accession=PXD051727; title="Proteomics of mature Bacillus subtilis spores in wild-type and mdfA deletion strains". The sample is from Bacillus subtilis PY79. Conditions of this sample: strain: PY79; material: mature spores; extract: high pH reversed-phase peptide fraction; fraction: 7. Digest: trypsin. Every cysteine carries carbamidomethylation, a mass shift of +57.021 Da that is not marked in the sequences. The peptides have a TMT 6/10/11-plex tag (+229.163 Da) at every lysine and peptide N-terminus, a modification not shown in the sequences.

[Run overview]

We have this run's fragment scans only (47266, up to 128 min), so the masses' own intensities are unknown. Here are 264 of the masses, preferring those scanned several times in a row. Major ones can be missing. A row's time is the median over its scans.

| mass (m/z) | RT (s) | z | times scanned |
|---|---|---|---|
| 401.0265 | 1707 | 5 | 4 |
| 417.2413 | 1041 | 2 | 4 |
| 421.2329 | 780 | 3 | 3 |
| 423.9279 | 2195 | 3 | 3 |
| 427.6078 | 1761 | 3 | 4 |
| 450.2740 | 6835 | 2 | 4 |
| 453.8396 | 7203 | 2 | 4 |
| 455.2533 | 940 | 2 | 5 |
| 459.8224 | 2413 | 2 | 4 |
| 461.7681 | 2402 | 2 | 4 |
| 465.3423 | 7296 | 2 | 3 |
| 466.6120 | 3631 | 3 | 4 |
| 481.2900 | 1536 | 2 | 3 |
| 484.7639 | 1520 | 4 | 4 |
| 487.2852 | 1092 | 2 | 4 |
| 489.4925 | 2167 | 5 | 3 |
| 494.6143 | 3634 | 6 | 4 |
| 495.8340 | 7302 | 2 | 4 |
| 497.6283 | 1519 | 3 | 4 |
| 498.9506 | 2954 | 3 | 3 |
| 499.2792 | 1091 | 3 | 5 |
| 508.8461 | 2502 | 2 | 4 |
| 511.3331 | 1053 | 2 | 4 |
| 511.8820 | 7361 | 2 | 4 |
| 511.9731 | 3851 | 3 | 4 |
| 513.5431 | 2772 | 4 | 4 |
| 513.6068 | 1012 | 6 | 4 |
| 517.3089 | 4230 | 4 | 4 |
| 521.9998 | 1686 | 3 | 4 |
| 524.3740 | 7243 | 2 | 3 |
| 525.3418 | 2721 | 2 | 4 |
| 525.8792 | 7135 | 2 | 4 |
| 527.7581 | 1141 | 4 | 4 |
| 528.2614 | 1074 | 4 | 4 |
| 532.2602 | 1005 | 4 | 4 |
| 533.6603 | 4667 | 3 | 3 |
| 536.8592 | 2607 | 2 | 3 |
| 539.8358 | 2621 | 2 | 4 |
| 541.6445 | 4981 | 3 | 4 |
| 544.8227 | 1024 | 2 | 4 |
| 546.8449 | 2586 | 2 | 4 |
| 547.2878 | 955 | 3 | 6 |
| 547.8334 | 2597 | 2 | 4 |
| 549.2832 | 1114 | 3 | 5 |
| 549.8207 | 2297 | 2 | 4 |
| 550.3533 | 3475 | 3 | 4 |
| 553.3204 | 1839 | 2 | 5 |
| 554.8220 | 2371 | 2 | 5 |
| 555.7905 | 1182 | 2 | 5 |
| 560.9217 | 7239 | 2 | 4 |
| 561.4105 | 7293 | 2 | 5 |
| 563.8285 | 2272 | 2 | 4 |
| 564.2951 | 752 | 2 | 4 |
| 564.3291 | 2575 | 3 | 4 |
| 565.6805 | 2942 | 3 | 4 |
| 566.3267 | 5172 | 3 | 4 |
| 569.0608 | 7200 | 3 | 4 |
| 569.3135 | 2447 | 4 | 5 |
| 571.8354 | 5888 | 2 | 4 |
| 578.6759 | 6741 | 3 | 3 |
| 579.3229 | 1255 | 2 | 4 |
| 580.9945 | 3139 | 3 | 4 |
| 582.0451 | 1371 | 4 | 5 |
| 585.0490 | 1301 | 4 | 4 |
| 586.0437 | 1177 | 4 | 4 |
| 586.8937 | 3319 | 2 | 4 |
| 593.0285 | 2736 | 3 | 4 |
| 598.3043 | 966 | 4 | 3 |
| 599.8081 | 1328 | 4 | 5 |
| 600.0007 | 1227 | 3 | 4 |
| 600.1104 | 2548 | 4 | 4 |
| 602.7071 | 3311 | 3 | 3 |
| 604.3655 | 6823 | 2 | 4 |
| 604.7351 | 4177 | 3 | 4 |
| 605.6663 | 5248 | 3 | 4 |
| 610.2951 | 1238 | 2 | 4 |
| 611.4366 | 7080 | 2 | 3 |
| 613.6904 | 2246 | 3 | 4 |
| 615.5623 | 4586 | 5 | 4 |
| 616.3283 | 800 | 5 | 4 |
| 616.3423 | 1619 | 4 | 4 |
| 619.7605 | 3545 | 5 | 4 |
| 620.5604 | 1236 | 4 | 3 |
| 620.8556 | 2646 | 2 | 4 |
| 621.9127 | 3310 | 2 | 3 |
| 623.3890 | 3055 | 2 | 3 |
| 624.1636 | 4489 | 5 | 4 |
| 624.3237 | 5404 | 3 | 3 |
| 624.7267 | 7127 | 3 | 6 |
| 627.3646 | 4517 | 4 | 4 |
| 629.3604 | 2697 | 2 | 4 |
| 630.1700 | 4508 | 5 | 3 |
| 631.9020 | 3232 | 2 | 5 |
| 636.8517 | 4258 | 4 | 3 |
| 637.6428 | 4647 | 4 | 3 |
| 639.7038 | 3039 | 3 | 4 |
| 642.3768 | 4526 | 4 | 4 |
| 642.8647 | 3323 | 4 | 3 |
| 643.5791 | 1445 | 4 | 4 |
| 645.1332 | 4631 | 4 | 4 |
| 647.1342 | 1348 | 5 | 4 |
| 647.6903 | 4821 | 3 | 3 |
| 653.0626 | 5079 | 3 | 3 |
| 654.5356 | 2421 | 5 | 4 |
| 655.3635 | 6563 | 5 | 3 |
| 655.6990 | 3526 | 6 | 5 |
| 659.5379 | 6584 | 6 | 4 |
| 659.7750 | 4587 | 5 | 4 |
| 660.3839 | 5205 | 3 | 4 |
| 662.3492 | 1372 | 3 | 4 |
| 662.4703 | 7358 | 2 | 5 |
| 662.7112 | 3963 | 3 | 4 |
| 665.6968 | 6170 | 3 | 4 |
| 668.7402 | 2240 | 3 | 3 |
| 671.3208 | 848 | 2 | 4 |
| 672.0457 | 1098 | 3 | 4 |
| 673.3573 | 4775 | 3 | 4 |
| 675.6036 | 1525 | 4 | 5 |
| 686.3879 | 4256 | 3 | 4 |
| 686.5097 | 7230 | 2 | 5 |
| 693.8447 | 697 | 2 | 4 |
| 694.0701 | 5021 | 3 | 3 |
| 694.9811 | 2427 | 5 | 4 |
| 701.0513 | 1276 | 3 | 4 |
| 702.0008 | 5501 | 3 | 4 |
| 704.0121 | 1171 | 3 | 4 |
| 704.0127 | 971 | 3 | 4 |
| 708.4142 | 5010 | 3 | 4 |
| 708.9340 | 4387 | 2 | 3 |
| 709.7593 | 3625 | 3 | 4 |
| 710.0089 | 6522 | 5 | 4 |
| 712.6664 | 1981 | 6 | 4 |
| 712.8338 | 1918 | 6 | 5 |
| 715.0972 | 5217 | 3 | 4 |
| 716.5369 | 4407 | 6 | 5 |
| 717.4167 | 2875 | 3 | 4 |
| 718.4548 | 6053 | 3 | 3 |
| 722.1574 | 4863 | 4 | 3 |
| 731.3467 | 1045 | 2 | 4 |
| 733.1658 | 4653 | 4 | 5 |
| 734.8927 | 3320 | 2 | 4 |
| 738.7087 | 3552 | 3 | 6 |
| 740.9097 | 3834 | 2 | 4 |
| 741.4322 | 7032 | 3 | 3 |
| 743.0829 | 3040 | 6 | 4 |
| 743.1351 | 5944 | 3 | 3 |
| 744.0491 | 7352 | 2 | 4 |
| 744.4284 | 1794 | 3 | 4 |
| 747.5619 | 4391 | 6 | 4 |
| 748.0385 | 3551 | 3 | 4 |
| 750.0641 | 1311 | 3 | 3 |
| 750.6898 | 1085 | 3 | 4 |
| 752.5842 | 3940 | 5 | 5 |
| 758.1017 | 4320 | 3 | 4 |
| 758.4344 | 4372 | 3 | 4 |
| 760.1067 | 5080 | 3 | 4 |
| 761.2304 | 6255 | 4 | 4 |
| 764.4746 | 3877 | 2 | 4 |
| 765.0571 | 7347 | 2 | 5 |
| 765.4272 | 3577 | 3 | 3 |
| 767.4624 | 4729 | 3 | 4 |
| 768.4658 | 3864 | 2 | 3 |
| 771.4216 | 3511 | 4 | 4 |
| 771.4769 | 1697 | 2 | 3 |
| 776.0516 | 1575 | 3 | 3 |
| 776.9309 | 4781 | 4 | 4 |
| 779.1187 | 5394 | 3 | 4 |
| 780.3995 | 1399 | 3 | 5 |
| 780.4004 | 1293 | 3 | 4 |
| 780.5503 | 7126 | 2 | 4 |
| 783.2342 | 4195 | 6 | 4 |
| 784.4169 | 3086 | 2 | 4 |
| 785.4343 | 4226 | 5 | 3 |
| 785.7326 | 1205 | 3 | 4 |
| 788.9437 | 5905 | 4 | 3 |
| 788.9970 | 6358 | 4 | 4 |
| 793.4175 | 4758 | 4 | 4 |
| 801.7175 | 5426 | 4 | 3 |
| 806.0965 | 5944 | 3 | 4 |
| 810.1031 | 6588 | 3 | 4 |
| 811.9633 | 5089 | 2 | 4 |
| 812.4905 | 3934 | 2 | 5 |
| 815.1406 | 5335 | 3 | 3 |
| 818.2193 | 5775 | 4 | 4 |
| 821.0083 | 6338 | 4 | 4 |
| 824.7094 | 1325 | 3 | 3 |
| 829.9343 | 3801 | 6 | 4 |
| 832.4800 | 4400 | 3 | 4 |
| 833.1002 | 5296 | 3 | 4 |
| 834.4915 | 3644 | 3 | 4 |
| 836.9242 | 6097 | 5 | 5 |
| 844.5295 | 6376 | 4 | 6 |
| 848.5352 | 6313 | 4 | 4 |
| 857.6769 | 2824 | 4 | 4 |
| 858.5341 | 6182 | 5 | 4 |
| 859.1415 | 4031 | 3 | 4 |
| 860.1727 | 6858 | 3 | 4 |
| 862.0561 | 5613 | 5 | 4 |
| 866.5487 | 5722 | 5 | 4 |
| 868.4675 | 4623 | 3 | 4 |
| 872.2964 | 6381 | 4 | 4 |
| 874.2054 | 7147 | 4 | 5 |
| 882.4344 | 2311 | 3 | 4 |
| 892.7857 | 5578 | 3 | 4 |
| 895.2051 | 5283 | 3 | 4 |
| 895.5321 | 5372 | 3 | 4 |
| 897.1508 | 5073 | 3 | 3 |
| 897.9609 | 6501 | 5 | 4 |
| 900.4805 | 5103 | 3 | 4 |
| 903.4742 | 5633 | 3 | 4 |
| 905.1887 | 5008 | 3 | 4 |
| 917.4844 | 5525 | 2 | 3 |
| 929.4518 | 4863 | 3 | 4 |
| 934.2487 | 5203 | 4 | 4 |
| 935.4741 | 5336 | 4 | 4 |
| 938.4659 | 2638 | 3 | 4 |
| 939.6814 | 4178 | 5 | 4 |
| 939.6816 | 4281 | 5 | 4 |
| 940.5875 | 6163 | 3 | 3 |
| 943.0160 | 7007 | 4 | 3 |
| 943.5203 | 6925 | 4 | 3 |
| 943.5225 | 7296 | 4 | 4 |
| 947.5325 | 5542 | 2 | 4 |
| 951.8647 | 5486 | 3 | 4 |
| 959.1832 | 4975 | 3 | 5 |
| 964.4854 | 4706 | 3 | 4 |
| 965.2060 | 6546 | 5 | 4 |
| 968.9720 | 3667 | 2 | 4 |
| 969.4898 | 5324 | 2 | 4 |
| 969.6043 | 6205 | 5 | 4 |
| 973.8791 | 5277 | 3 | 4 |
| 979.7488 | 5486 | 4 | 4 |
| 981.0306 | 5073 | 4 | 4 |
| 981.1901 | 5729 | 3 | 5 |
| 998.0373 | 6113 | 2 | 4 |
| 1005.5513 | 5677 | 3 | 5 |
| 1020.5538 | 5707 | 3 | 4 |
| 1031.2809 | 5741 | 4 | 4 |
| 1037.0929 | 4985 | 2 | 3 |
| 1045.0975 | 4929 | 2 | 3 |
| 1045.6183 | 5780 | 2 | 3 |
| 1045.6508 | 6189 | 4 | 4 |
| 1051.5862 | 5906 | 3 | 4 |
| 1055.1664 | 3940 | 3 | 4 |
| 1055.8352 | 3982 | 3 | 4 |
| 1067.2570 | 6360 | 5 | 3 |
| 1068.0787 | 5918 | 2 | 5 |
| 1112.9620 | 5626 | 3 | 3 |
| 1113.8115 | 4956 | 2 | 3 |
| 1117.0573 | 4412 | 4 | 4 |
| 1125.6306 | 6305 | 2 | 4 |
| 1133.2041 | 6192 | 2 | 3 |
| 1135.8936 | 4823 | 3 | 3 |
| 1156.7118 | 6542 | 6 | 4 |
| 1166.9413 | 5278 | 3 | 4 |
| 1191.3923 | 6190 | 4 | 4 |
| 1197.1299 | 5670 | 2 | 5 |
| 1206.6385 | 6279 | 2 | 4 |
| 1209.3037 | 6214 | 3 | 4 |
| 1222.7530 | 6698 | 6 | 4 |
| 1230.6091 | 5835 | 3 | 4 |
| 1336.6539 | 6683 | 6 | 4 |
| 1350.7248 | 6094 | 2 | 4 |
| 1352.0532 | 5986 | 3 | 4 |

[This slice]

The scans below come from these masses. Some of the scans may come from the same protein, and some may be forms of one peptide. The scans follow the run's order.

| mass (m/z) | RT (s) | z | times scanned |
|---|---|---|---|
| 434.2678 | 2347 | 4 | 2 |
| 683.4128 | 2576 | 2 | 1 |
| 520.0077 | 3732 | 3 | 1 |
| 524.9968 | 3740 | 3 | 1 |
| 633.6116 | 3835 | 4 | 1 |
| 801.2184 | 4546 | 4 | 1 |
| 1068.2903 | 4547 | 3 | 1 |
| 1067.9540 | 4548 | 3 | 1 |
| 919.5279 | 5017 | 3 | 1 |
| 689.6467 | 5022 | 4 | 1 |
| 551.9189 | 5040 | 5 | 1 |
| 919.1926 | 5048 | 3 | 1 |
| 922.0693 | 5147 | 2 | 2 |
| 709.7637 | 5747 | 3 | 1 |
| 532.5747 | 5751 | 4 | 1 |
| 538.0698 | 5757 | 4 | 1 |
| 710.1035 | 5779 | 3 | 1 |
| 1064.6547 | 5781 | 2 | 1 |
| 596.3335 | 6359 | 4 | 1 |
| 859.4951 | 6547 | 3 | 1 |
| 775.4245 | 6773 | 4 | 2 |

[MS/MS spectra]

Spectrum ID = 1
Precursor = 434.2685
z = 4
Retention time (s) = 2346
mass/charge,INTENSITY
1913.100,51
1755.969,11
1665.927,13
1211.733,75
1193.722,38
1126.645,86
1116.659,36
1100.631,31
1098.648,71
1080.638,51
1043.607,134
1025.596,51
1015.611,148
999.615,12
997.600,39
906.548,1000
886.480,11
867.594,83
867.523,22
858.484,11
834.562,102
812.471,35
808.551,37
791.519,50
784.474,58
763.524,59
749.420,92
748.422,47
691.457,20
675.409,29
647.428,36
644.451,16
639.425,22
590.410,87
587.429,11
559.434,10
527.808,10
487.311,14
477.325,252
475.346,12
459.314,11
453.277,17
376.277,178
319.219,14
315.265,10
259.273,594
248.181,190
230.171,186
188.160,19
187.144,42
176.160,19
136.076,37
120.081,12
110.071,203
Sequences that fit:
1. KGFDHTLTK - 99%
Fragment annotation:
| m/z | ion |
|---|---|
| 110.071 | imm H |
| 120.081 | imm F |
| 230.171 | cleaved tag |
| 376.277 | y1 |
| 459.314 | y2-H2O |
| 477.325 | y2 |
| 559.434 | a1 |
| 587.429 | b1 |
| 590.410 | y3 |
| 644.451 | b2 |
| 691.457 | y4 |
| 763.524 | a3 |
| 791.519 | b3 |
| 906.548 | b4 |
| 1015.611 | a5 |
| 1025.596 | b5-H2O |
| 1043.607 | b5 |
| 1126.645 | b6-H2O |

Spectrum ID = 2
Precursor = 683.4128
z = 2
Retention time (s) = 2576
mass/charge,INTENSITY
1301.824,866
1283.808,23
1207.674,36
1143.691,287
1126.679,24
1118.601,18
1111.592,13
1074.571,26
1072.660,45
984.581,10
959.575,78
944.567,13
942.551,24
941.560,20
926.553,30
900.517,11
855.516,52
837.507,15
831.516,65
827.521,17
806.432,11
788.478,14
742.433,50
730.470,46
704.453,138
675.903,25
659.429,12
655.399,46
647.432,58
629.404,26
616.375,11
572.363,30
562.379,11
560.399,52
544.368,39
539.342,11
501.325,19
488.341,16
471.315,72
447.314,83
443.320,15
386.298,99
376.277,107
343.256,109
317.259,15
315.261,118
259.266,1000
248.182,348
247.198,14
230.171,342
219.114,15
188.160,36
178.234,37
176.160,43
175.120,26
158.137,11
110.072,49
Sequences that fit:
1. IQTM[Oxidation]SLAK - 90%
Fragment annotation:
| m/z | ion |
|---|---|
| 230.171 | cleaved tag |
| 315.261 | a1 |
| 343.256 | b1 |
| 376.277 | y1 |
| 443.320 | a2 |
| 447.314 | y2 |
| 471.315 | b2 |
| 544.368 | a3 |
| 560.399 | y3 |
| 572.363 | b3 |
| 647.432 | y4 |
| 655.399 | b4-CH4SO |
| 730.470 | y5-CH4SO |
| 742.433 | b5-CH4SO |
| 806.432 | b5 |
| 831.516 | y6-CH4SO |
| 855.516 | b6-CH4SO |
| 926.553 | b7-CH4SO |
| 959.575 | y7-CH4SO |

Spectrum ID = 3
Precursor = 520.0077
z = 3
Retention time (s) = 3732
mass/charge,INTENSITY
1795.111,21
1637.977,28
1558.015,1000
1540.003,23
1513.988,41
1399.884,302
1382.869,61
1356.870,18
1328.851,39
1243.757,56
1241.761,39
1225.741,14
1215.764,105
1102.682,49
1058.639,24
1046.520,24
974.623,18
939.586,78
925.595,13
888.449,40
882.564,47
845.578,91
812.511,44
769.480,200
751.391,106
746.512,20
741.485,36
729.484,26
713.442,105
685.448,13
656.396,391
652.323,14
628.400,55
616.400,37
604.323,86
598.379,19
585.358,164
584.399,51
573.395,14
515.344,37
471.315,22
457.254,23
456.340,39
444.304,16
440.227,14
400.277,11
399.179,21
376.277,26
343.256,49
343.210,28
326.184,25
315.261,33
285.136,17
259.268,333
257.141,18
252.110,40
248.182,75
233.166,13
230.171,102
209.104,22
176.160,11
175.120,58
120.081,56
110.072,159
Sequences that fit:
1. IIQEVITKR - 99%
Fragment annotation:
| m/z | ion |
|---|---|
| 175.120 | y1 |
| 230.171 | cleaved tag |
| 315.261 | a1 |
| 343.256 | b1 |
| 456.340 | b2 |
| 584.399 | b3 |
| 616.400 | y3-NH3 |
| 685.448 | a4 |
| 713.442 | b4 |
| 729.484 | y4-NH3 |
| 746.512 | y4 |
| 812.511 | b5 |
| 845.578 | y5 |
| 925.595 | b6 |
| 974.623 | y6 |
| 1102.682 | y7 |
| 1215.764 | y8 |
| 1558.015 | parent |

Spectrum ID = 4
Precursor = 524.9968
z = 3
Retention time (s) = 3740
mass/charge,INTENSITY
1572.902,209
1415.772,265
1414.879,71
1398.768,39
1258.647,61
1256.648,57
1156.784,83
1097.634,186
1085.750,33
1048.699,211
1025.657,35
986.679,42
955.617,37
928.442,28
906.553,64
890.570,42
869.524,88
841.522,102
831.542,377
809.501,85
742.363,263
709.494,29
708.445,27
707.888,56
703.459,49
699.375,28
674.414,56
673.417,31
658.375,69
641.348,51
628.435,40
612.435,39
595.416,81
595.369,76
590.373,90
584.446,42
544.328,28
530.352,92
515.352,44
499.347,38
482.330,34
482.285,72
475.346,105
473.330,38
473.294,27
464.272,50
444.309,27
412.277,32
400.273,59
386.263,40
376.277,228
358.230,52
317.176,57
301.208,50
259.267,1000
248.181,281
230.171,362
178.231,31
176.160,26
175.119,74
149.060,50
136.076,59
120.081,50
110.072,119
Sequences that fit:
1. RIIPCLDVK selected as M+1 - 99%
Fragment annotation:
| m/z | ion |
|---|---|
| 230.171 | cleaved tag |
| 376.277 | y1 |
| 475.346 | y2 |
| 482.330 | b2-NH3 |
| 584.446 | a3 |
| 590.373 | y3 |
| 595.416 | b3-NH3 |
| 612.435 | b3 |
| 703.459 | y4 |
| 709.494 | b4 |
| 869.524 | b5 |
| 1097.634 | b7 |

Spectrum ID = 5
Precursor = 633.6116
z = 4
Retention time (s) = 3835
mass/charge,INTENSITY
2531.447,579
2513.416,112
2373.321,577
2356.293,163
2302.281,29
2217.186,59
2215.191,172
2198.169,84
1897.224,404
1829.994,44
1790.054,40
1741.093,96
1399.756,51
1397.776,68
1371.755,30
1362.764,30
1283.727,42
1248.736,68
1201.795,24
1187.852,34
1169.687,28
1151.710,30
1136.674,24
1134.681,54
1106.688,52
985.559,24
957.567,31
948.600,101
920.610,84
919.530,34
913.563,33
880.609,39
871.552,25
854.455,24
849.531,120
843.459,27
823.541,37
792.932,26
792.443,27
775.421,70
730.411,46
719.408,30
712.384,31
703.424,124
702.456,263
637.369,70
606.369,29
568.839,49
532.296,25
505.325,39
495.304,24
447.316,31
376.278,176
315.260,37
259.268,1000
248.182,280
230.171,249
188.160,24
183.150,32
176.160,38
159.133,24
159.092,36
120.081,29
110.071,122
Sequences that fit:
1. KDFVWNNCEFKK - 99%
Fragment annotation:
| m/z | ion |
|---|---|
| 120.081 | imm F |
| 159.092 | imm W |
| 230.171 | cleaved tag |
| 376.278 | y1 |
| 505.325 | y4 2+ |
| 702.456 | b2 |
| 849.531 | b3 |
| 880.609 | y3 |
| 920.610 | a4 |
| 948.600 | b4 |
| 1106.688 | a5 |
| 1134.681 | b5 |
| 1169.687 | y5 |
| 1248.736 | b6 |
| 1283.727 | y6 |
| 1362.764 | b7 |
| 1397.776 | y7 |
| 1829.994 | y10 |
| 2531.447 | parent |

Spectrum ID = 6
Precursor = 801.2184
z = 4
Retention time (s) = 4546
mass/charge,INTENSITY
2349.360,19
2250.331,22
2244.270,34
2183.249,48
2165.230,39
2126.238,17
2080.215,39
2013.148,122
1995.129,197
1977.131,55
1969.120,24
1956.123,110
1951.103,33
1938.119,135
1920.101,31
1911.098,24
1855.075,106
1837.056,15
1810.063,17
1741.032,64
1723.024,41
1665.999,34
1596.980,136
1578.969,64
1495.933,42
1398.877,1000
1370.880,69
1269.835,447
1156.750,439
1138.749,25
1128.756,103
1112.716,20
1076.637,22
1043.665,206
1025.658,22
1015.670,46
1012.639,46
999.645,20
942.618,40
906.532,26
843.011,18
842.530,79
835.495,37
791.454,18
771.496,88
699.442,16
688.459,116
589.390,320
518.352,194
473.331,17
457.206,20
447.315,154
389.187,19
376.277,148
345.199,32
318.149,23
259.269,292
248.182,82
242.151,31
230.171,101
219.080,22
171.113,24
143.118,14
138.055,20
Sequences that fit:
1. LKAGNTIIEPTSGNTGIGLAM[Oxidation]VAAAK - 99%
Fragment annotation:
| m/z | ion |
|---|---|
| 143.118 | int. GI-CO |
| 171.113 | int. GI |
| 219.080 | int. AM[Oxidation] |
| 230.171 | cleaved tag |
| 242.151 | int. GLA |
| 318.149 | int. AM[Oxidation]V |
| 376.277 | y1 |
| 389.187 | int. GLAM[Oxidation] |
| 447.315 | y2 |
| 457.206 | int. PTSGN |
| 518.352 | y3 |
| 589.390 | y4 |
| 688.459 | y5 |
| 771.496 | y6-CH4SO |
| 835.495 | y6 |
| 842.530 | y7-CH4SO |
| 906.532 | y7 |
| 942.618 | b5 |
| 1012.639 | y9-CH4SO |
| 1015.670 | a6 |
| 1025.658 | b6-H2O |
| 1043.665 | b6 |
| 1076.637 | y9 |
| 1128.756 | a7 |
| 1138.749 | b7-H2O |
| 1156.750 | b7 |
| 1269.835 | b8 |
| 1370.880 | a9 |
| 1398.877 | b9 |
| 1495.933 | b10 |
| 1578.969 | b11-H2O |
| 1596.980 | b11 |
| 1665.999 | b12-H2O |
| 1723.024 | b13-H2O |
| 1741.032 | b13 |
| 1837.056 | b14-H2O |
| 1855.075 | b14 |
| 1938.119 | b15-H2O |
| 1956.123 | b15 |
| 1995.129 | b16-H2O |
| 2013.148 | b16 |
| 2126.238 | b17 |
| 2165.230 | b18-H2O |
| 2183.249 | b18 |
| 2349.360 | b20-H2O |

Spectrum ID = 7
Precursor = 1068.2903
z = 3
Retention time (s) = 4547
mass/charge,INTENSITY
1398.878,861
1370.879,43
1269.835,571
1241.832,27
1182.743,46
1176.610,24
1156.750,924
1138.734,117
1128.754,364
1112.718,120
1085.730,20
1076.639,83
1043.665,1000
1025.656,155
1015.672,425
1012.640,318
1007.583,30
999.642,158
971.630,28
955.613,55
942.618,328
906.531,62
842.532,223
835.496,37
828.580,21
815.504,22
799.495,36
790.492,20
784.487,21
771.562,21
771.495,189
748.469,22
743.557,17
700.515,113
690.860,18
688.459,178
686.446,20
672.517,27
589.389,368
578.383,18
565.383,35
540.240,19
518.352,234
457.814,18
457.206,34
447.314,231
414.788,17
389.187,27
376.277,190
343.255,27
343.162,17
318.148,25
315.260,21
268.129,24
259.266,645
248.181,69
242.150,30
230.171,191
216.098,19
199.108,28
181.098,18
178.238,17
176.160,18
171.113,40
Sequences that fit:
1. LKAGNTIIEPTSGNTGIGLAM[Oxidation]VAAAK selected as M+1 - 90%
Fragment annotation:
| m/z | ion |
|---|---|
| 171.113 | int. GI |
| 181.098 | int. PT-H2O |
| 199.108 | int. PT |
| 216.098 | int. NT |
| 230.171 | cleaved tag |
| 242.150 | int. GLA |
| 315.260 | a1 |
| 318.148 | int. AM[Oxidation]V |
| 343.162 | int. PTSG |
| 343.255 | b1 |
| 376.277 | y1 |
| 389.187 | int. GLAM[Oxidation] |
| 414.788 | b4 2+ |
| 447.314 | y2 |
| 457.206 | int. PTSGN |
| 518.352 | y3 |
| 589.389 | y4 |
| 672.517 | a2 |
| 688.459 | y5 |
| 700.515 | b2 |
| 743.557 | a3 |
| 748.469 | b10 2+ |
| 771.495 | y6-CH4SO |
| 828.580 | b4 |
| 835.496 | y6 |
| 842.532 | y7-CH4SO |
| 906.531 | y7 |
| 942.618 | b5 |
| 955.613 | y8-CH4SO |
| 1012.640 | y9-CH4SO |
| 1015.672 | a6 |
| 1025.656 | b6-H2O |
| 1043.665 | b6 |
| 1076.639 | y9 |
| 1128.754 | a7 |
| 1138.734 | b7-H2O |
| 1156.750 | b7 |
| 1182.743 | y11-CH4SO |
| 1241.832 | a8 |
| 1269.835 | b8 |
| 1370.879 | a9 |
| 1398.878 | b9 |

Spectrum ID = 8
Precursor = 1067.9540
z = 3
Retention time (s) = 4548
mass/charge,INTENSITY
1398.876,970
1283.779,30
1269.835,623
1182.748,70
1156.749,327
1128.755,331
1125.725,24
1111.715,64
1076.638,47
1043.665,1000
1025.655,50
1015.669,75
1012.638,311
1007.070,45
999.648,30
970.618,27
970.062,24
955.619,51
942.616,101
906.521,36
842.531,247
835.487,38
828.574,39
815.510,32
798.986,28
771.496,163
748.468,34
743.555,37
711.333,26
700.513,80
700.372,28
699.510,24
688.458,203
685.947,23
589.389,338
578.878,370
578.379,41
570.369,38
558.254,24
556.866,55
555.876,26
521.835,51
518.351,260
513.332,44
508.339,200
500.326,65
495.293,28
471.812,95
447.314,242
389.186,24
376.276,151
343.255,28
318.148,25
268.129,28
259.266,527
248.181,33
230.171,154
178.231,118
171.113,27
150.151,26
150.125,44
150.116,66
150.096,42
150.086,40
The same neutral mass as scan 6, in a different charge state and at about the same time. Recurring here: that scan's b9, y1, y2, y3, y4, y5, y6 and y9.
Sequences that fit:
1. LKAGNTIIEPTSGNTGIGLAM[Oxidation]VAAAK - 99%
Fragment annotation:
| m/z | ion |
|---|---|
| 171.113 | int. GI |
| 230.171 | cleaved tag |
| 318.148 | int. AM[Oxidation]V |
| 343.255 | b1 |
| 376.276 | y1 |
| 389.186 | int. GLAM[Oxidation] |
| 447.314 | y2 |
| 471.812 | b5 2+ |
| 513.332 | b6-H2O 2+ |
| 518.351 | y3 |
| 558.254 | int. PTSGNT |
| 570.369 | b7-NH3 2+ |
| 578.878 | b7 2+ |
| 589.389 | y4 |
| 688.458 | y5 |
| 700.513 | b2 |
| 743.555 | a3 |
| 748.468 | b10 2+ |
| 771.496 | y6-CH4SO |
| 798.986 | b11 2+ |
| 828.574 | b4 |
| 835.487 | y6 |
| 842.531 | y7-CH4SO |
| 942.616 | b5 |
| 955.619 | y8-CH4SO |
| 1007.070 | b16 2+ |
| 1012.638 | y9-CH4SO |
| 1015.669 | a6 |
| 1025.655 | b6-H2O |
| 1043.665 | b6 |
| 1076.638 | y9 |
| 1125.725 | y10-CH4SO |
| 1128.755 | a7 |
| 1156.749 | b7 |
| 1182.748 | y11-CH4SO |
| 1269.835 | b8 |
| 1398.876 | b9 |

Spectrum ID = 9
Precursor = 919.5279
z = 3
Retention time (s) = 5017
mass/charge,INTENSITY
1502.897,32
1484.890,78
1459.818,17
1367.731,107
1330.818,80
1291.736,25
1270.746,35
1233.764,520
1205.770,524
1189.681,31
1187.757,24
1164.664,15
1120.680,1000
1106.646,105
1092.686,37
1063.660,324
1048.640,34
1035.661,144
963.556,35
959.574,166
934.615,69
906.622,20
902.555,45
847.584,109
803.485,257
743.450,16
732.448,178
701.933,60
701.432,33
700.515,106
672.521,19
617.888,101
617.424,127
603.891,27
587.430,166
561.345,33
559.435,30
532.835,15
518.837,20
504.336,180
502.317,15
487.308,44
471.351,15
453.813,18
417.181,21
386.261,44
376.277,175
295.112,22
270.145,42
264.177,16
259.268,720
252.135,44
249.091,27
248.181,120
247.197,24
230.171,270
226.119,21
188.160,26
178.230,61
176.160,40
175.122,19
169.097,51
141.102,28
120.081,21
Sequences that fit:
1. KIFSEGLPATM[Oxidation]FGVADIQK selected as M+1 - 99%
Fragment annotation:
| m/z | ion |
|---|---|
| 120.081 | imm F |
| 141.102 | int. PA-CO |
| 169.097 | int. PA |
| 230.171 | cleaved tag |
| 249.091 | int. TM[Oxidation] |
| 252.135 | int. PAT-H2O |
| 270.145 | int. PAT |
| 295.112 | int. M[Oxidation]F |
| 376.277 | y1 |
| 417.181 | int. PATM[Oxidation] |
| 487.308 | y2-NH3 |
| 504.336 | y2 |
| 559.435 | a1 |
| 587.430 | b1 |
| 617.424 | y3 |
| 672.521 | a2 |
| 700.515 | b2 |
| 701.432 | b9 2+ |
| 701.933 | b9 2+ 13C |
| 732.448 | y4 |
| 803.485 | y5 |
| 847.584 | b3 |
| 902.555 | y6 |
| 906.622 | a4 |
| 934.615 | b4 |
| 959.574 | y7 |
| 1035.661 | a5 |
| 1063.660 | b5 |
| 1092.686 | a6 |
| 1106.646 | y8 |
| 1120.680 | b6 |
| 1189.681 | y9-CH4SO |
| 1205.770 | a7 |
| 1233.764 | b7 |
| 1330.818 | b8 |
| 1484.890 | b10-H2O |
| 1502.897 | b10 |

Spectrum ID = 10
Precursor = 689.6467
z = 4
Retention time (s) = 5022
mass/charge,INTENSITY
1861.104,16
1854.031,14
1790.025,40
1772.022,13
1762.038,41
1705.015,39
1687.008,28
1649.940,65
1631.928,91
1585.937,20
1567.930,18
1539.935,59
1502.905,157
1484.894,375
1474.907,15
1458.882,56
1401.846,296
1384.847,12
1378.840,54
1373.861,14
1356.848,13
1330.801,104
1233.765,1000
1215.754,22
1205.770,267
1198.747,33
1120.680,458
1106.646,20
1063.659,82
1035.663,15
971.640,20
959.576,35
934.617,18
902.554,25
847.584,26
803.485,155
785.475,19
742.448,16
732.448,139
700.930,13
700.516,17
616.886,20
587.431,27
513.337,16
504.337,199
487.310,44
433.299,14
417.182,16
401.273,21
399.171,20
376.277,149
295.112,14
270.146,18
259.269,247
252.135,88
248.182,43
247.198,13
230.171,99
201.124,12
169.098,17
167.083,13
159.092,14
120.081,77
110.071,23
Sequences that fit:
1. KIFSEGLPATM[Oxidation]FGVADIQK - 99%
Fragment annotation:
| m/z | ion |
|---|---|
| 120.081 | imm F |
| 169.098 | int. PA |
| 230.171 | cleaved tag |
| 252.135 | int. PAT-H2O |
| 270.146 | int. PAT |
| 295.112 | int. M[Oxidation]F |
| 376.277 | y1 |
| 417.182 | int. PATM[Oxidation] |
| 487.310 | y2-NH3 |
| 504.337 | y2 |
| 587.431 | b1 |
| 700.516 | b2 |
| 732.448 | y4 |
| 785.475 | y5-H2O |
| 803.485 | y5 |
| 847.584 | b3 |
| 902.554 | y6 |
| 934.617 | b4 |
| 959.576 | y7 |
| 1035.663 | a5 |
| 1063.659 | b5 |
| 1106.646 | y8 |
| 1120.680 | b6 |
| 1205.770 | a7 |
| 1215.754 | b7-H2O |
| 1233.765 | b7 |
| 1373.861 | a9 |
| 1401.846 | b9 |
| 1474.907 | a10 |
| 1484.894 | b10-H2O |
| 1502.905 | b10 |
| 1585.937 | b11-CH4SO |
| 1631.928 | b11-H2O |
| 1649.940 | b11 |
| 1790.025 | b13-CH4SO |
| 1854.031 | b13 |

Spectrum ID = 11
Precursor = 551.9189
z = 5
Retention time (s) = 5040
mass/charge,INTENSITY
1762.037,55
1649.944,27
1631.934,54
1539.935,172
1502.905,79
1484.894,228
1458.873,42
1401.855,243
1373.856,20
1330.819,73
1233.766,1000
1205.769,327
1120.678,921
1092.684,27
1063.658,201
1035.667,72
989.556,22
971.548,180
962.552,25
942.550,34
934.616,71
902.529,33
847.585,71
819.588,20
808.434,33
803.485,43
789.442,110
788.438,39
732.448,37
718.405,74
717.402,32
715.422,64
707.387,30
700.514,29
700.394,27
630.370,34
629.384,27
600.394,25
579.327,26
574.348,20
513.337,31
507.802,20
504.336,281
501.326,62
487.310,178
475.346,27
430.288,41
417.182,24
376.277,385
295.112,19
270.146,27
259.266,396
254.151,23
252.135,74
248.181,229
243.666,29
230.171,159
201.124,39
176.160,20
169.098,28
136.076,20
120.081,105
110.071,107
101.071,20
The same neutral mass as scan 10, at another charge and at about the same time. Recurring here: that scan's b7, b9, b10, b11, y1, y2, y4 and y5.
Sequences that fit:
1. KIFSEGLPATM[Oxidation]FGVADIQK - 99%
Fragment annotation:
| m/z | ion |
|---|---|
| 101.071 | imm Q |
| 120.081 | imm F |
| 169.098 | int. PA |
| 230.171 | cleaved tag |
| 252.135 | int. PAT-H2O |
| 270.146 | int. PAT |
| 295.112 | int. M[Oxidation]F |
| 376.277 | y1 |
| 417.182 | int. PATM[Oxidation] |
| 487.310 | y2-NH3 |
| 504.336 | y2 |
| 600.394 | y3-NH3 |
| 700.514 | b2 |
| 715.422 | y4-NH3 |
| 732.448 | y4 |
| 803.485 | y5 |
| 819.588 | a3 |
| 847.585 | b3 |
| 934.616 | b4 |
| 942.550 | y7-NH3 |
| 1035.667 | a5 |
| 1063.658 | b5 |
| 1092.684 | a6 |
| 1120.678 | b6 |
| 1205.769 | a7 |
| 1233.766 | b7 |
| 1330.819 | b8 |
| 1373.856 | a9 |
| 1401.855 | b9 |
| 1484.894 | b10-H2O |
| 1502.905 | b10 |
| 1631.934 | b11-H2O |
| 1649.944 | b11 |

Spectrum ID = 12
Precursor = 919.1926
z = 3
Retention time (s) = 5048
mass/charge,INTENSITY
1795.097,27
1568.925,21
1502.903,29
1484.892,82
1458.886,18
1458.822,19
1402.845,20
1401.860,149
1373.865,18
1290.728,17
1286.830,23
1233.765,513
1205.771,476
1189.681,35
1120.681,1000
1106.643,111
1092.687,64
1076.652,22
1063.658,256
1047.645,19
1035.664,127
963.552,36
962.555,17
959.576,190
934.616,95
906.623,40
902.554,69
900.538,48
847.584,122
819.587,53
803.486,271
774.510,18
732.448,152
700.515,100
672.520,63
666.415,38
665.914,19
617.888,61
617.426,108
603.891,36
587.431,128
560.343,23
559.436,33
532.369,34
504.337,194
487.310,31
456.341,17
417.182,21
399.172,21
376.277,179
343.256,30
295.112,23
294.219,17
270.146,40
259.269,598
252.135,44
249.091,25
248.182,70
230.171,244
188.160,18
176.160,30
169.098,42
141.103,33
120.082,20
Same neutral mass as scan 10, at another charge and at about the same time. The peaks in common include that scan's b10, y1, y2, y4, y5, y6, y7 and y8.
Sequences that fit:
1. KIFSEGLPATM[Oxidation]FGVADIQK - 99%
Fragment annotation:
| m/z | ion |
|---|---|
| 120.082 | imm F |
| 141.103 | int. PA-CO |
| 169.098 | int. PA |
| 230.171 | cleaved tag |
| 249.091 | int. TM[Oxidation] |
| 252.135 | int. PAT-H2O |
| 270.146 | int. PAT |
| 294.219 | b1 2+ |
| 295.112 | int. M[Oxidation]F |
| 376.277 | y1 |
| 417.182 | int. PATM[Oxidation] |
| 487.310 | y2-NH3 |
| 504.337 | y2 |
| 559.436 | a1 |
| 587.431 | b1 |
| 617.426 | y3 |
| 665.914 | b8 2+ |
| 672.520 | a2 |
| 700.515 | b2 |
| 732.448 | y4 |
| 803.486 | y5 |
| 819.587 | a3 |
| 847.584 | b3 |
| 902.554 | y6 |
| 906.623 | a4 |
| 934.616 | b4 |
| 959.576 | y7 |
| 1035.664 | a5 |
| 1063.658 | b5 |
| 1092.687 | a6 |
| 1106.643 | y8 |
| 1120.681 | b6 |
| 1189.681 | y9-CH4SO |
| 1205.771 | a7 |
| 1233.765 | b7 |
| 1290.728 | y10-CH4SO |
| 1373.865 | a9 |
| 1401.860 | b9 |
| 1458.822 | y12-CH4SO |
| 1484.892 | b10-H2O |
| 1502.903 | b10 |

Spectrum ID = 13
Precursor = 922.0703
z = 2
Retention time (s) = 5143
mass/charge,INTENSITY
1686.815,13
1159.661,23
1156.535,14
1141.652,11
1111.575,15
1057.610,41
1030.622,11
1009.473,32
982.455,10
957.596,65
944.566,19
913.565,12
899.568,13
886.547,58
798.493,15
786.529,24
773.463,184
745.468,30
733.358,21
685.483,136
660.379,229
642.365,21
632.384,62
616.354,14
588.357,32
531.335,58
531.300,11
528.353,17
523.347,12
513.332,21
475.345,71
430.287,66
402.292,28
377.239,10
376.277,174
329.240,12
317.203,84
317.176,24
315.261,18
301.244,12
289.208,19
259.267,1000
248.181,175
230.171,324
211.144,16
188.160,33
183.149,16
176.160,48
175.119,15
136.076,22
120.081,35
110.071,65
Sequences that fit:
1. SITELIGNTPIVK - 99%
Fragment annotation:
| m/z | ion |
|---|---|
| 230.171 | cleaved tag |
| 289.208 | a1 |
| 317.203 | b1 |
| 376.277 | y1 |
| 402.292 | a2 |
| 430.287 | b2 |
| 475.345 | y2 |
| 531.335 | b3 |
| 632.384 | a4 |
| 642.365 | b4-H2O |
| 660.379 | b4 |
| 685.483 | y4 |
| 745.468 | a5 |
| 773.463 | b5 |
| 786.529 | y5 |
| 886.547 | b6 |
| 913.565 | parent-NH3 2+ |
| 957.596 | y7 |
| 1057.610 | b8 |

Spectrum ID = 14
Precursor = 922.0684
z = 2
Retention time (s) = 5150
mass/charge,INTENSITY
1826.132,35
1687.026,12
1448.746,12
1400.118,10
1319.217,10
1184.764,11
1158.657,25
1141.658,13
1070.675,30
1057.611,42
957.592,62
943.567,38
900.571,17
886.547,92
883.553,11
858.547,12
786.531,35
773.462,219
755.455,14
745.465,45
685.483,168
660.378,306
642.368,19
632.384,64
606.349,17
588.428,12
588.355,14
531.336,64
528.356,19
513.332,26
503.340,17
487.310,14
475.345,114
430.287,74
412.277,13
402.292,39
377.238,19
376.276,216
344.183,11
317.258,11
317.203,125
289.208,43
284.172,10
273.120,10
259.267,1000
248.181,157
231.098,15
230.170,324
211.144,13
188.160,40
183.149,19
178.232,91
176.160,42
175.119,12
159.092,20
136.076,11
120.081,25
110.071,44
Same precursor as scan 13 and at about the same time. Shared peaks include scan 13's b5, b6, b8, y1, y2, y4, y5 and y7.
Sequences that fit:
1. SITELIGNTPIVK - 99%
Fragment annotation:
| m/z | ion |
|---|---|
| 183.149 | int. PI-CO |
| 211.144 | int. PI |
| 230.170 | cleaved tag |
| 231.098 | int. TE |
| 273.120 | int. GNT |
| 289.208 | a1 |
| 317.203 | b1 |
| 344.183 | int. ITE |
| 376.276 | y1 |
| 402.292 | a2 |
| 412.277 | b2-H2O |
| 430.287 | b2 |
| 475.345 | y2 |
| 503.340 | a3 |
| 531.336 | b3 |
| 588.428 | y3 |
| 632.384 | a4 |
| 642.368 | b4-H2O |
| 660.378 | b4 |
| 685.483 | y4 |
| 745.465 | a5 |
| 755.455 | b5-H2O |
| 773.462 | b5 |
| 786.531 | y5 |
| 858.547 | a6 |
| 883.553 | y6-NH3 |
| 886.547 | b6 |
| 900.571 | y6 |
| 943.567 | b7 |
| 957.592 | y7 |
| 1057.611 | b8 |
| 1070.675 | y8 |
| 1158.657 | b9 |

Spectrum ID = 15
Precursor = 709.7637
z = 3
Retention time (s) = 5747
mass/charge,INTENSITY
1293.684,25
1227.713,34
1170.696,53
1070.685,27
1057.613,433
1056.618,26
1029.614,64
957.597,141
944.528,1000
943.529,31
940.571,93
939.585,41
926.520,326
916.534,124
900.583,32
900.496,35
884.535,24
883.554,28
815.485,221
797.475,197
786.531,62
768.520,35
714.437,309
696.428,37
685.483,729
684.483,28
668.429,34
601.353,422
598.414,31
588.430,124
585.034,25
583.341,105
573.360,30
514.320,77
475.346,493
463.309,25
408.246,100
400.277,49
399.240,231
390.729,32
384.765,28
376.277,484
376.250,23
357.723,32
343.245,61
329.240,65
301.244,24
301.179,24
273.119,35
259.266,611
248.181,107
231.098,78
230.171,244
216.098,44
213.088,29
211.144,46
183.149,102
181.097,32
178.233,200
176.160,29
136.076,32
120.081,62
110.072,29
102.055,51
Against scan 13, the neutral mass is about 284.14 Da heavier. The peaks in common include that scan's y1, y2, y4, y5 and y7. Moved by the same mass: that scan's b1 to 601.353 (b4 here), b2 to 714.437 (b5 here), b3 to 815.485 (b6 here), b4 to 944.528 (b7 here), b5 to 1057.613 (b8 here).
Sequences that fit:
1. VANSITELIGNTPIVK - 99%
Fragment annotation:
| m/z | ion |
|---|---|
| 102.055 | imm E |
| 183.149 | int. PI-CO |
| 211.144 | int. PI |
| 213.088 | int. TE-H2O |
| 216.098 | int. NT |
| 230.171 | cleaved tag |
| 231.098 | int. TE |
| 273.119 | int. ANS |
| 301.244 | a1 |
| 329.240 | b1 |
| 343.245 | y4 2+ |
| 376.277 | y1 |
| 384.765 | y5-H2O 2+ |
| 400.277 | b2 |
| 475.346 | y2 |
| 514.320 | b3 |
| 573.360 | a4 |
| 583.341 | b4-H2O |
| 588.430 | y3 |
| 601.353 | b4 |
| 685.483 | y4 |
| 696.428 | b5-H2O |
| 714.437 | b5 |
| 768.520 | y5-H2O |
| 786.531 | y5 |
| 797.475 | b6-H2O |
| 815.485 | b6 |
| 883.554 | y6-NH3 |
| 900.583 | y6 |
| 916.534 | a7 |
| 926.520 | b7-H2O |
| 939.585 | y7-H2O |
| 940.571 | y7-NH3 |
| 944.528 | b7 |
| 957.597 | y7 |
| 1029.614 | a8 |
| 1057.613 | b8 |
| 1070.685 | y8 |
| 1170.696 | b9 |
| 1227.713 | b10 |

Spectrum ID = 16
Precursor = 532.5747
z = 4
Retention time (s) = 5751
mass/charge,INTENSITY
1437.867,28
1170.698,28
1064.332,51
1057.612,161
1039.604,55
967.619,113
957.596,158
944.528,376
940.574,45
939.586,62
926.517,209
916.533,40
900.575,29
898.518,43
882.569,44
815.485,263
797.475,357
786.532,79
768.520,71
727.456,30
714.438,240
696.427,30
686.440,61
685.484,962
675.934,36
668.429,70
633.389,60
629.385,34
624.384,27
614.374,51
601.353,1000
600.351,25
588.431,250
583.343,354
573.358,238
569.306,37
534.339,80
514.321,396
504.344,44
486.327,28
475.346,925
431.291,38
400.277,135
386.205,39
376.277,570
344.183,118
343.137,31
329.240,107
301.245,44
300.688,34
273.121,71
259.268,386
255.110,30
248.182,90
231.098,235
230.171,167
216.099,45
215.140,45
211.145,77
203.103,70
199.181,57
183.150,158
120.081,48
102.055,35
Same neutral mass as scan 15, in a different charge state and at about the same time. The peaks in common include scan 15's b9, y1, y2, y3, y4, y5, y6 and y7.
Sequences that fit:
1. VANSITELIGNTPIVK - 99%
Fragment annotation:
| m/z | ion |
|---|---|
| 102.055 | imm E |
| 183.150 | int. PI-CO |
| 203.103 | int. TE-CO |
| 211.145 | int. PI |
| 215.140 | int. IT |
| 216.099 | int. NT |
| 230.171 | cleaved tag |
| 231.098 | int. TE |
| 255.110 | int. ANS-H2O |
| 273.121 | int. ANS |
| 301.245 | a1 |
| 329.240 | b1 |
| 344.183 | int. ITE |
| 376.277 | y1 |
| 386.205 | int. ANSI |
| 400.277 | b2 |
| 475.346 | y2 |
| 486.327 | a3 |
| 514.321 | b3 |
| 573.358 | a4 |
| 583.343 | b4-H2O |
| 588.431 | y3 |
| 601.353 | b4 |
| 685.484 | y4 |
| 686.440 | a5 |
| 696.427 | b5-H2O |
| 714.438 | b5 |
| 768.520 | y5-H2O |
| 786.532 | y5 |
| 797.475 | b6-H2O |
| 815.485 | b6 |
| 882.569 | y6-H2O |
| 900.575 | y6 |
| 916.533 | a7 |
| 926.517 | b7-H2O |
| 939.586 | y7-H2O |
| 940.574 | y7-NH3 |
| 944.528 | b7 |
| 957.596 | y7 |
| 1039.604 | b8-H2O |
| 1057.612 | b8 |
| 1170.698 | b9 |

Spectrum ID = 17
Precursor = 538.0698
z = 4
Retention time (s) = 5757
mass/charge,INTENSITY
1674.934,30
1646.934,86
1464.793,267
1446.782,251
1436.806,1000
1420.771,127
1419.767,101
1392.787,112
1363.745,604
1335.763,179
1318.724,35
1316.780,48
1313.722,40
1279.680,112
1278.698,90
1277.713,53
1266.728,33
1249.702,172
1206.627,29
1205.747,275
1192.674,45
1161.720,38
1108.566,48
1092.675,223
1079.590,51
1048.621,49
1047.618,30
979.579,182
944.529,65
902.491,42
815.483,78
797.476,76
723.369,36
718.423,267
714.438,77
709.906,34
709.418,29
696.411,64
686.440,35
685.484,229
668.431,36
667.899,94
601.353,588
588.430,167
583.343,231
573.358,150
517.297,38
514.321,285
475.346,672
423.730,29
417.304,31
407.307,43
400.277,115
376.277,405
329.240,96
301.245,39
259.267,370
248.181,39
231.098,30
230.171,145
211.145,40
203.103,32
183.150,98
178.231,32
Sequences that fit: none found

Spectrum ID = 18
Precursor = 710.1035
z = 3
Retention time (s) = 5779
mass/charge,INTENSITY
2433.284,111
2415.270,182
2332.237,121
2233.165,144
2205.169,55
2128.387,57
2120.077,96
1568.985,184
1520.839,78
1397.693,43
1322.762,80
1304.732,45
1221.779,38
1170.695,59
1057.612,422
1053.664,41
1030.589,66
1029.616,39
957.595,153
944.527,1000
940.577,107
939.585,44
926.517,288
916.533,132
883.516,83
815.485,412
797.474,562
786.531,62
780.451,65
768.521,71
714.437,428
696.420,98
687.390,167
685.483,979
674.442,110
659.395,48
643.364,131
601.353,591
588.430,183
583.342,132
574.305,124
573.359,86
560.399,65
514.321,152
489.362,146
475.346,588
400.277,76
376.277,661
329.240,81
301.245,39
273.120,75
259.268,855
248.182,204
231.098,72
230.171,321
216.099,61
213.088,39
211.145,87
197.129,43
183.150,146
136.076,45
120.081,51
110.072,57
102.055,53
Sequences that fit:
1. VANSITELIGNTPIVK selected as M+1 - 99%
Fragment annotation:
| m/z | ion |
|---|---|
| 102.055 | imm E |
| 183.150 | int. PI-CO |
| 211.145 | int. PI |
| 213.088 | int. TE-H2O |
| 216.099 | int. NT |
| 230.171 | cleaved tag |
| 231.098 | int. TE |
| 273.120 | int. ANS |
| 301.245 | a1 |
| 329.240 | b1 |
| 376.277 | y1 |
| 400.277 | b2 |
| 475.346 | y2 |
| 514.321 | b3 |
| 573.359 | a4 |
| 583.342 | b4-H2O |
| 588.430 | y3 |
| 601.353 | b4 |
| 685.483 | y4 |
| 696.420 | b5-H2O |
| 714.437 | b5 |
| 768.521 | y5-H2O |
| 786.531 | y5 |
| 797.474 | b6-H2O |
| 815.485 | b6 |
| 916.533 | a7 |
| 926.517 | b7-H2O |
| 939.585 | y7-H2O |
| 940.577 | y7-NH3 |
| 944.527 | b7 |
| 957.595 | y7 |
| 1029.616 | a8 |
| 1053.664 | y8-NH3 |
| 1057.612 | b8 |
| 1170.695 | b9 |

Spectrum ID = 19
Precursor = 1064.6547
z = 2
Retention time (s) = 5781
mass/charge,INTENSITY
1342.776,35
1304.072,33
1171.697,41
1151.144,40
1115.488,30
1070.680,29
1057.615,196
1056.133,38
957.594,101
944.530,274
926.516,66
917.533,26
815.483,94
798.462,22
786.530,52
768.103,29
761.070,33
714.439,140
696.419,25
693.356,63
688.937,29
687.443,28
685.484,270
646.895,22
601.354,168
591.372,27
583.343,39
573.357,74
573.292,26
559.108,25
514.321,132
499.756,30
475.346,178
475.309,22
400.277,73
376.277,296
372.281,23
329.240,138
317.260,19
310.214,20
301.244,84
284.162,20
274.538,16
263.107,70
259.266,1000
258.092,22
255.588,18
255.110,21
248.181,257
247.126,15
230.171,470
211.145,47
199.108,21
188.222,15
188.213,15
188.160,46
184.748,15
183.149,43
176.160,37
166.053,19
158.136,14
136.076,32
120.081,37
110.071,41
Sequences that fit:
1. VANSITELIGNTPIVK selected as M+1 - 90%
Fragment annotation:
| m/z | ion |
|---|---|
| 183.149 | int. PI-CO |
| 199.108 | int. TP |
| 211.145 | int. PI |
| 230.171 | cleaved tag |
| 301.244 | a1 |
| 310.214 | int. PIV |
| 329.240 | b1 |
| 372.281 | a2 |
| 376.277 | y1 |
| 400.277 | b2 |
| 475.346 | y2 |
| 514.321 | b3 |
| 573.357 | a4 |
| 583.343 | b4-H2O |
| 601.354 | b4 |
| 685.484 | y4 |
| 714.439 | b5 |
| 786.530 | y5 |
| 798.462 | b6-NH3 |
| 815.483 | b6 |
| 926.516 | b7-H2O |
| 944.530 | b7 |
| 957.594 | y7 |
| 1057.615 | b8 |
| 1070.680 | y8 |

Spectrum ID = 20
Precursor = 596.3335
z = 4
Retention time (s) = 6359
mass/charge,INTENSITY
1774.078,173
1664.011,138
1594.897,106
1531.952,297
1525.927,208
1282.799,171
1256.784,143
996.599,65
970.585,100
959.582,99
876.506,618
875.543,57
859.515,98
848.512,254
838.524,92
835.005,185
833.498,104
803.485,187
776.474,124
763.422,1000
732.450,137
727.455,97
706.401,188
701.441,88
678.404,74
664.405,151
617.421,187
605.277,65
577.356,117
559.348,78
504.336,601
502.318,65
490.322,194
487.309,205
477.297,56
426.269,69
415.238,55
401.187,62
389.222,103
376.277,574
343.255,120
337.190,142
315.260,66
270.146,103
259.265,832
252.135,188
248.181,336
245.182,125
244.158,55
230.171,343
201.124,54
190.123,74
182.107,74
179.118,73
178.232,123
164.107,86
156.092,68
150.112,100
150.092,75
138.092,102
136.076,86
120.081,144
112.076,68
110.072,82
Relative to scan 12, the neutral mass is about 373.25 Da lighter. Shared peaks include that scan's y1, y2, y3, y4, y5 and y7.
Sequences that fit:
1. IFSEGLPATMFGVADIQK - 99%
Fragment annotation:
| m/z | ion |
|---|---|
| 120.081 | imm F |
| 230.171 | cleaved tag |
| 244.158 | y2-NH3 2+ |
| 252.135 | int. PAT-H2O |
| 270.146 | int. PAT |
| 315.260 | a1 |
| 343.255 | b1 |
| 376.277 | y1 |
| 401.187 | int. PATM |
| 487.309 | y2-NH3 |
| 490.322 | b2 |
| 504.336 | y2 |
| 559.348 | b3-H2O |
| 577.356 | b3 |
| 605.277 | int. PATMFG |
| 617.421 | y3 |
| 678.404 | a4 |
| 706.401 | b4 |
| 732.450 | y4 |
| 763.422 | b5 |
| 803.485 | y5 |
| 848.512 | a6 |
| 876.506 | b6 |
| 959.582 | y7 |

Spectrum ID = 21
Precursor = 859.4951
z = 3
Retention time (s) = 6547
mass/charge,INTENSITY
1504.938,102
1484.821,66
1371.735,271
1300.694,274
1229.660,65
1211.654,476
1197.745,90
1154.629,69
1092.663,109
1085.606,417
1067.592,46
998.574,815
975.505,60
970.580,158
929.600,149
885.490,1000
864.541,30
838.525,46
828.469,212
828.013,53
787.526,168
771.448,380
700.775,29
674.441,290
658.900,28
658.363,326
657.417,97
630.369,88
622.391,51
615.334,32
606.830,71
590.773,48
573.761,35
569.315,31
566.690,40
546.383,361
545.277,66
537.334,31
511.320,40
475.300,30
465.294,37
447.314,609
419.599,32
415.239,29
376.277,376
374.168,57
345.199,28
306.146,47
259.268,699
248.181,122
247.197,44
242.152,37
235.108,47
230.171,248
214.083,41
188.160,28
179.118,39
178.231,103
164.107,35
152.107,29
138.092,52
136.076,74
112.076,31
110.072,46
Sequences that fit:
1. EEGILGGISSGAAIYAALQVAK - 99%
Fragment annotation:
| m/z | ion |
|---|---|
| 136.076 | imm Y |
| 230.171 | cleaved tag |
| 235.108 | int. YA |
| 242.152 | int. LQ |
| 306.146 | int. YAA |
| 376.277 | y1 |
| 447.314 | y2 |
| 545.277 | b3 |
| 546.383 | y3 |
| 630.369 | a4 |
| 657.417 | y4-NH3 |
| 658.363 | b4 |
| 674.441 | y4 |
| 771.448 | b5 |
| 787.526 | y5 |
| 828.469 | b6 |
| 885.490 | b7 |
| 929.600 | y7 |
| 970.580 | a8 |
| 998.574 | b8 |
| 1067.592 | b9-H2O |
| 1085.606 | b9 |
| 1092.663 | y8 |
| 1154.629 | b10-H2O |
| 1211.654 | b11-H2O |
| 1229.660 | b11 |
| 1300.694 | b12 |
| 1371.735 | b13 |
| 1484.821 | b14 |

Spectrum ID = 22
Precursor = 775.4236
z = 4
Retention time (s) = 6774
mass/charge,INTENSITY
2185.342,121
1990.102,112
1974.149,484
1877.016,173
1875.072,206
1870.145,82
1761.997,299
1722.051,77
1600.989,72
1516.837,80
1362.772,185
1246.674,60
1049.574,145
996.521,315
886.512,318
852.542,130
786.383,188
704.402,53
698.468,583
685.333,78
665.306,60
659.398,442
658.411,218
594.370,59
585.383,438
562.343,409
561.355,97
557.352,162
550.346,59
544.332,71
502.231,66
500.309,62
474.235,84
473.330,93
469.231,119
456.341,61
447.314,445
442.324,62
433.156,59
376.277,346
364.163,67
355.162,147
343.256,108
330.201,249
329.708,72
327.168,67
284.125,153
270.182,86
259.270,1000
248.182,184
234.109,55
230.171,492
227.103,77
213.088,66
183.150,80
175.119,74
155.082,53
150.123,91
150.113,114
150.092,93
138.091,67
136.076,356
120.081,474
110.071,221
Sequences that fit:
1. LVDLTN[Deamidated]YLLTHPHELIPLTFFSER - 85%
2. something else - 15%
Fragment annotation:
| m/z | ion |
|---|---|
| 110.071 | imm H |
| 120.081 | imm F |
| 136.076 | imm Y |
| 175.119 | y1 |
| 230.171 | cleaved tag |
| 343.256 | b1 |
| 364.163 | int. PHE |
| 442.324 | b2 |
| 557.352 | b3 |
| 685.333 | y5 |
| 786.383 | y6 |
| 886.512 | b6 |
| 996.521 | y8 |
| 1049.574 | b7 |
| 1877.016 | b14 |
| 1990.102 | b15 |

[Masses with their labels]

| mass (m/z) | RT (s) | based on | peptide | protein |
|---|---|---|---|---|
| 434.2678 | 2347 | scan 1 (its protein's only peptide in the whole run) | KGFDHTLTK | hisF (rests on one peptide) |
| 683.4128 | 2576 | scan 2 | IQTM[Oxidation]SLAK | purR |
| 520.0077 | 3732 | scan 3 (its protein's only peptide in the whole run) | IIQEVITKR | ysmB (rests on one peptide) |
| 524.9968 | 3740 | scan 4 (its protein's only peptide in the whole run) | RIIPCLDVK selected as M+1 | hisF (rests on one peptide) |
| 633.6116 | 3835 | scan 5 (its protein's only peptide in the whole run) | KDFVWNNCEFKK | cypC (rests on one peptide) |
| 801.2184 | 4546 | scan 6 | LKAGNTIIEPTSGNTGIGLAM[Oxidation]VAAAK | cysK |
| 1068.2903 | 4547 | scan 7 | LKAGNTIIEPTSGNTGIGLAM[Oxidation]VAAAK selected as M+1 | cysK |
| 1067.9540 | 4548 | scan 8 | LKAGNTIIEPTSGNTGIGLAM[Oxidation]VAAAK | cysK |
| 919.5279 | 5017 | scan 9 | KIFSEGLPATM[Oxidation]FGVADIQK selected as M+1 | yurT |
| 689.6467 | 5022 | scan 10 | KIFSEGLPATM[Oxidation]FGVADIQK | yurT |
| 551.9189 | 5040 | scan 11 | KIFSEGLPATM[Oxidation]FGVADIQK | yurT |
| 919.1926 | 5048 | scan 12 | KIFSEGLPATM[Oxidation]FGVADIQK | yurT |
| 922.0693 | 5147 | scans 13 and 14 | SITELIGNTPIVK | cysK |
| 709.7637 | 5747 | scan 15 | VANSITELIGNTPIVK | cysK |
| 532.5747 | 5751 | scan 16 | VANSITELIGNTPIVK | cysK |
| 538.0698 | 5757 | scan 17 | not assigned | - |
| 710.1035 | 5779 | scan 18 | VANSITELIGNTPIVK selected as M+1 | cysK |
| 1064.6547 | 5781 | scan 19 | VANSITELIGNTPIVK selected as M+1 | cysK |
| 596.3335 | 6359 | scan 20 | IFSEGLPATMFGVADIQK | yurT |
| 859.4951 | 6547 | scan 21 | EEGILGGISSGAAIYAALQVAK | cysK |
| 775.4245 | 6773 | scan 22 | LVDLTN[Deamidated]YLLTHPHELIPLTFFSER | purR |

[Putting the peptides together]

- Scans 1 and 4: 2 peptides of Imidazole glycerol phosphate synthase subunit HisF (hisF, O34727). These scans cover residues 5-13 and 182-190 of its 252 residues.
- Scans 2 and 22: 2 peptides of Purine biosynthesis transcriptional repressor PurR (purR, P37551). These scans cover residues 9-32 and 183-190 of its 285 residues.
- Scans 6, 7, 8, 13, 14, 15, 16, 18, 19 and 21: 4 peptides of Cysteine synthase (cysK, P37887). These scans cover residues 4-19, 62-87 and 259-280 of its 308 residues.
- Scans 9, 10, 11, 12 and 20: 2 peptides of Uncharacterized protein YurT (yurT, O32161). These scans cover residues 69-87 of its 127 residues.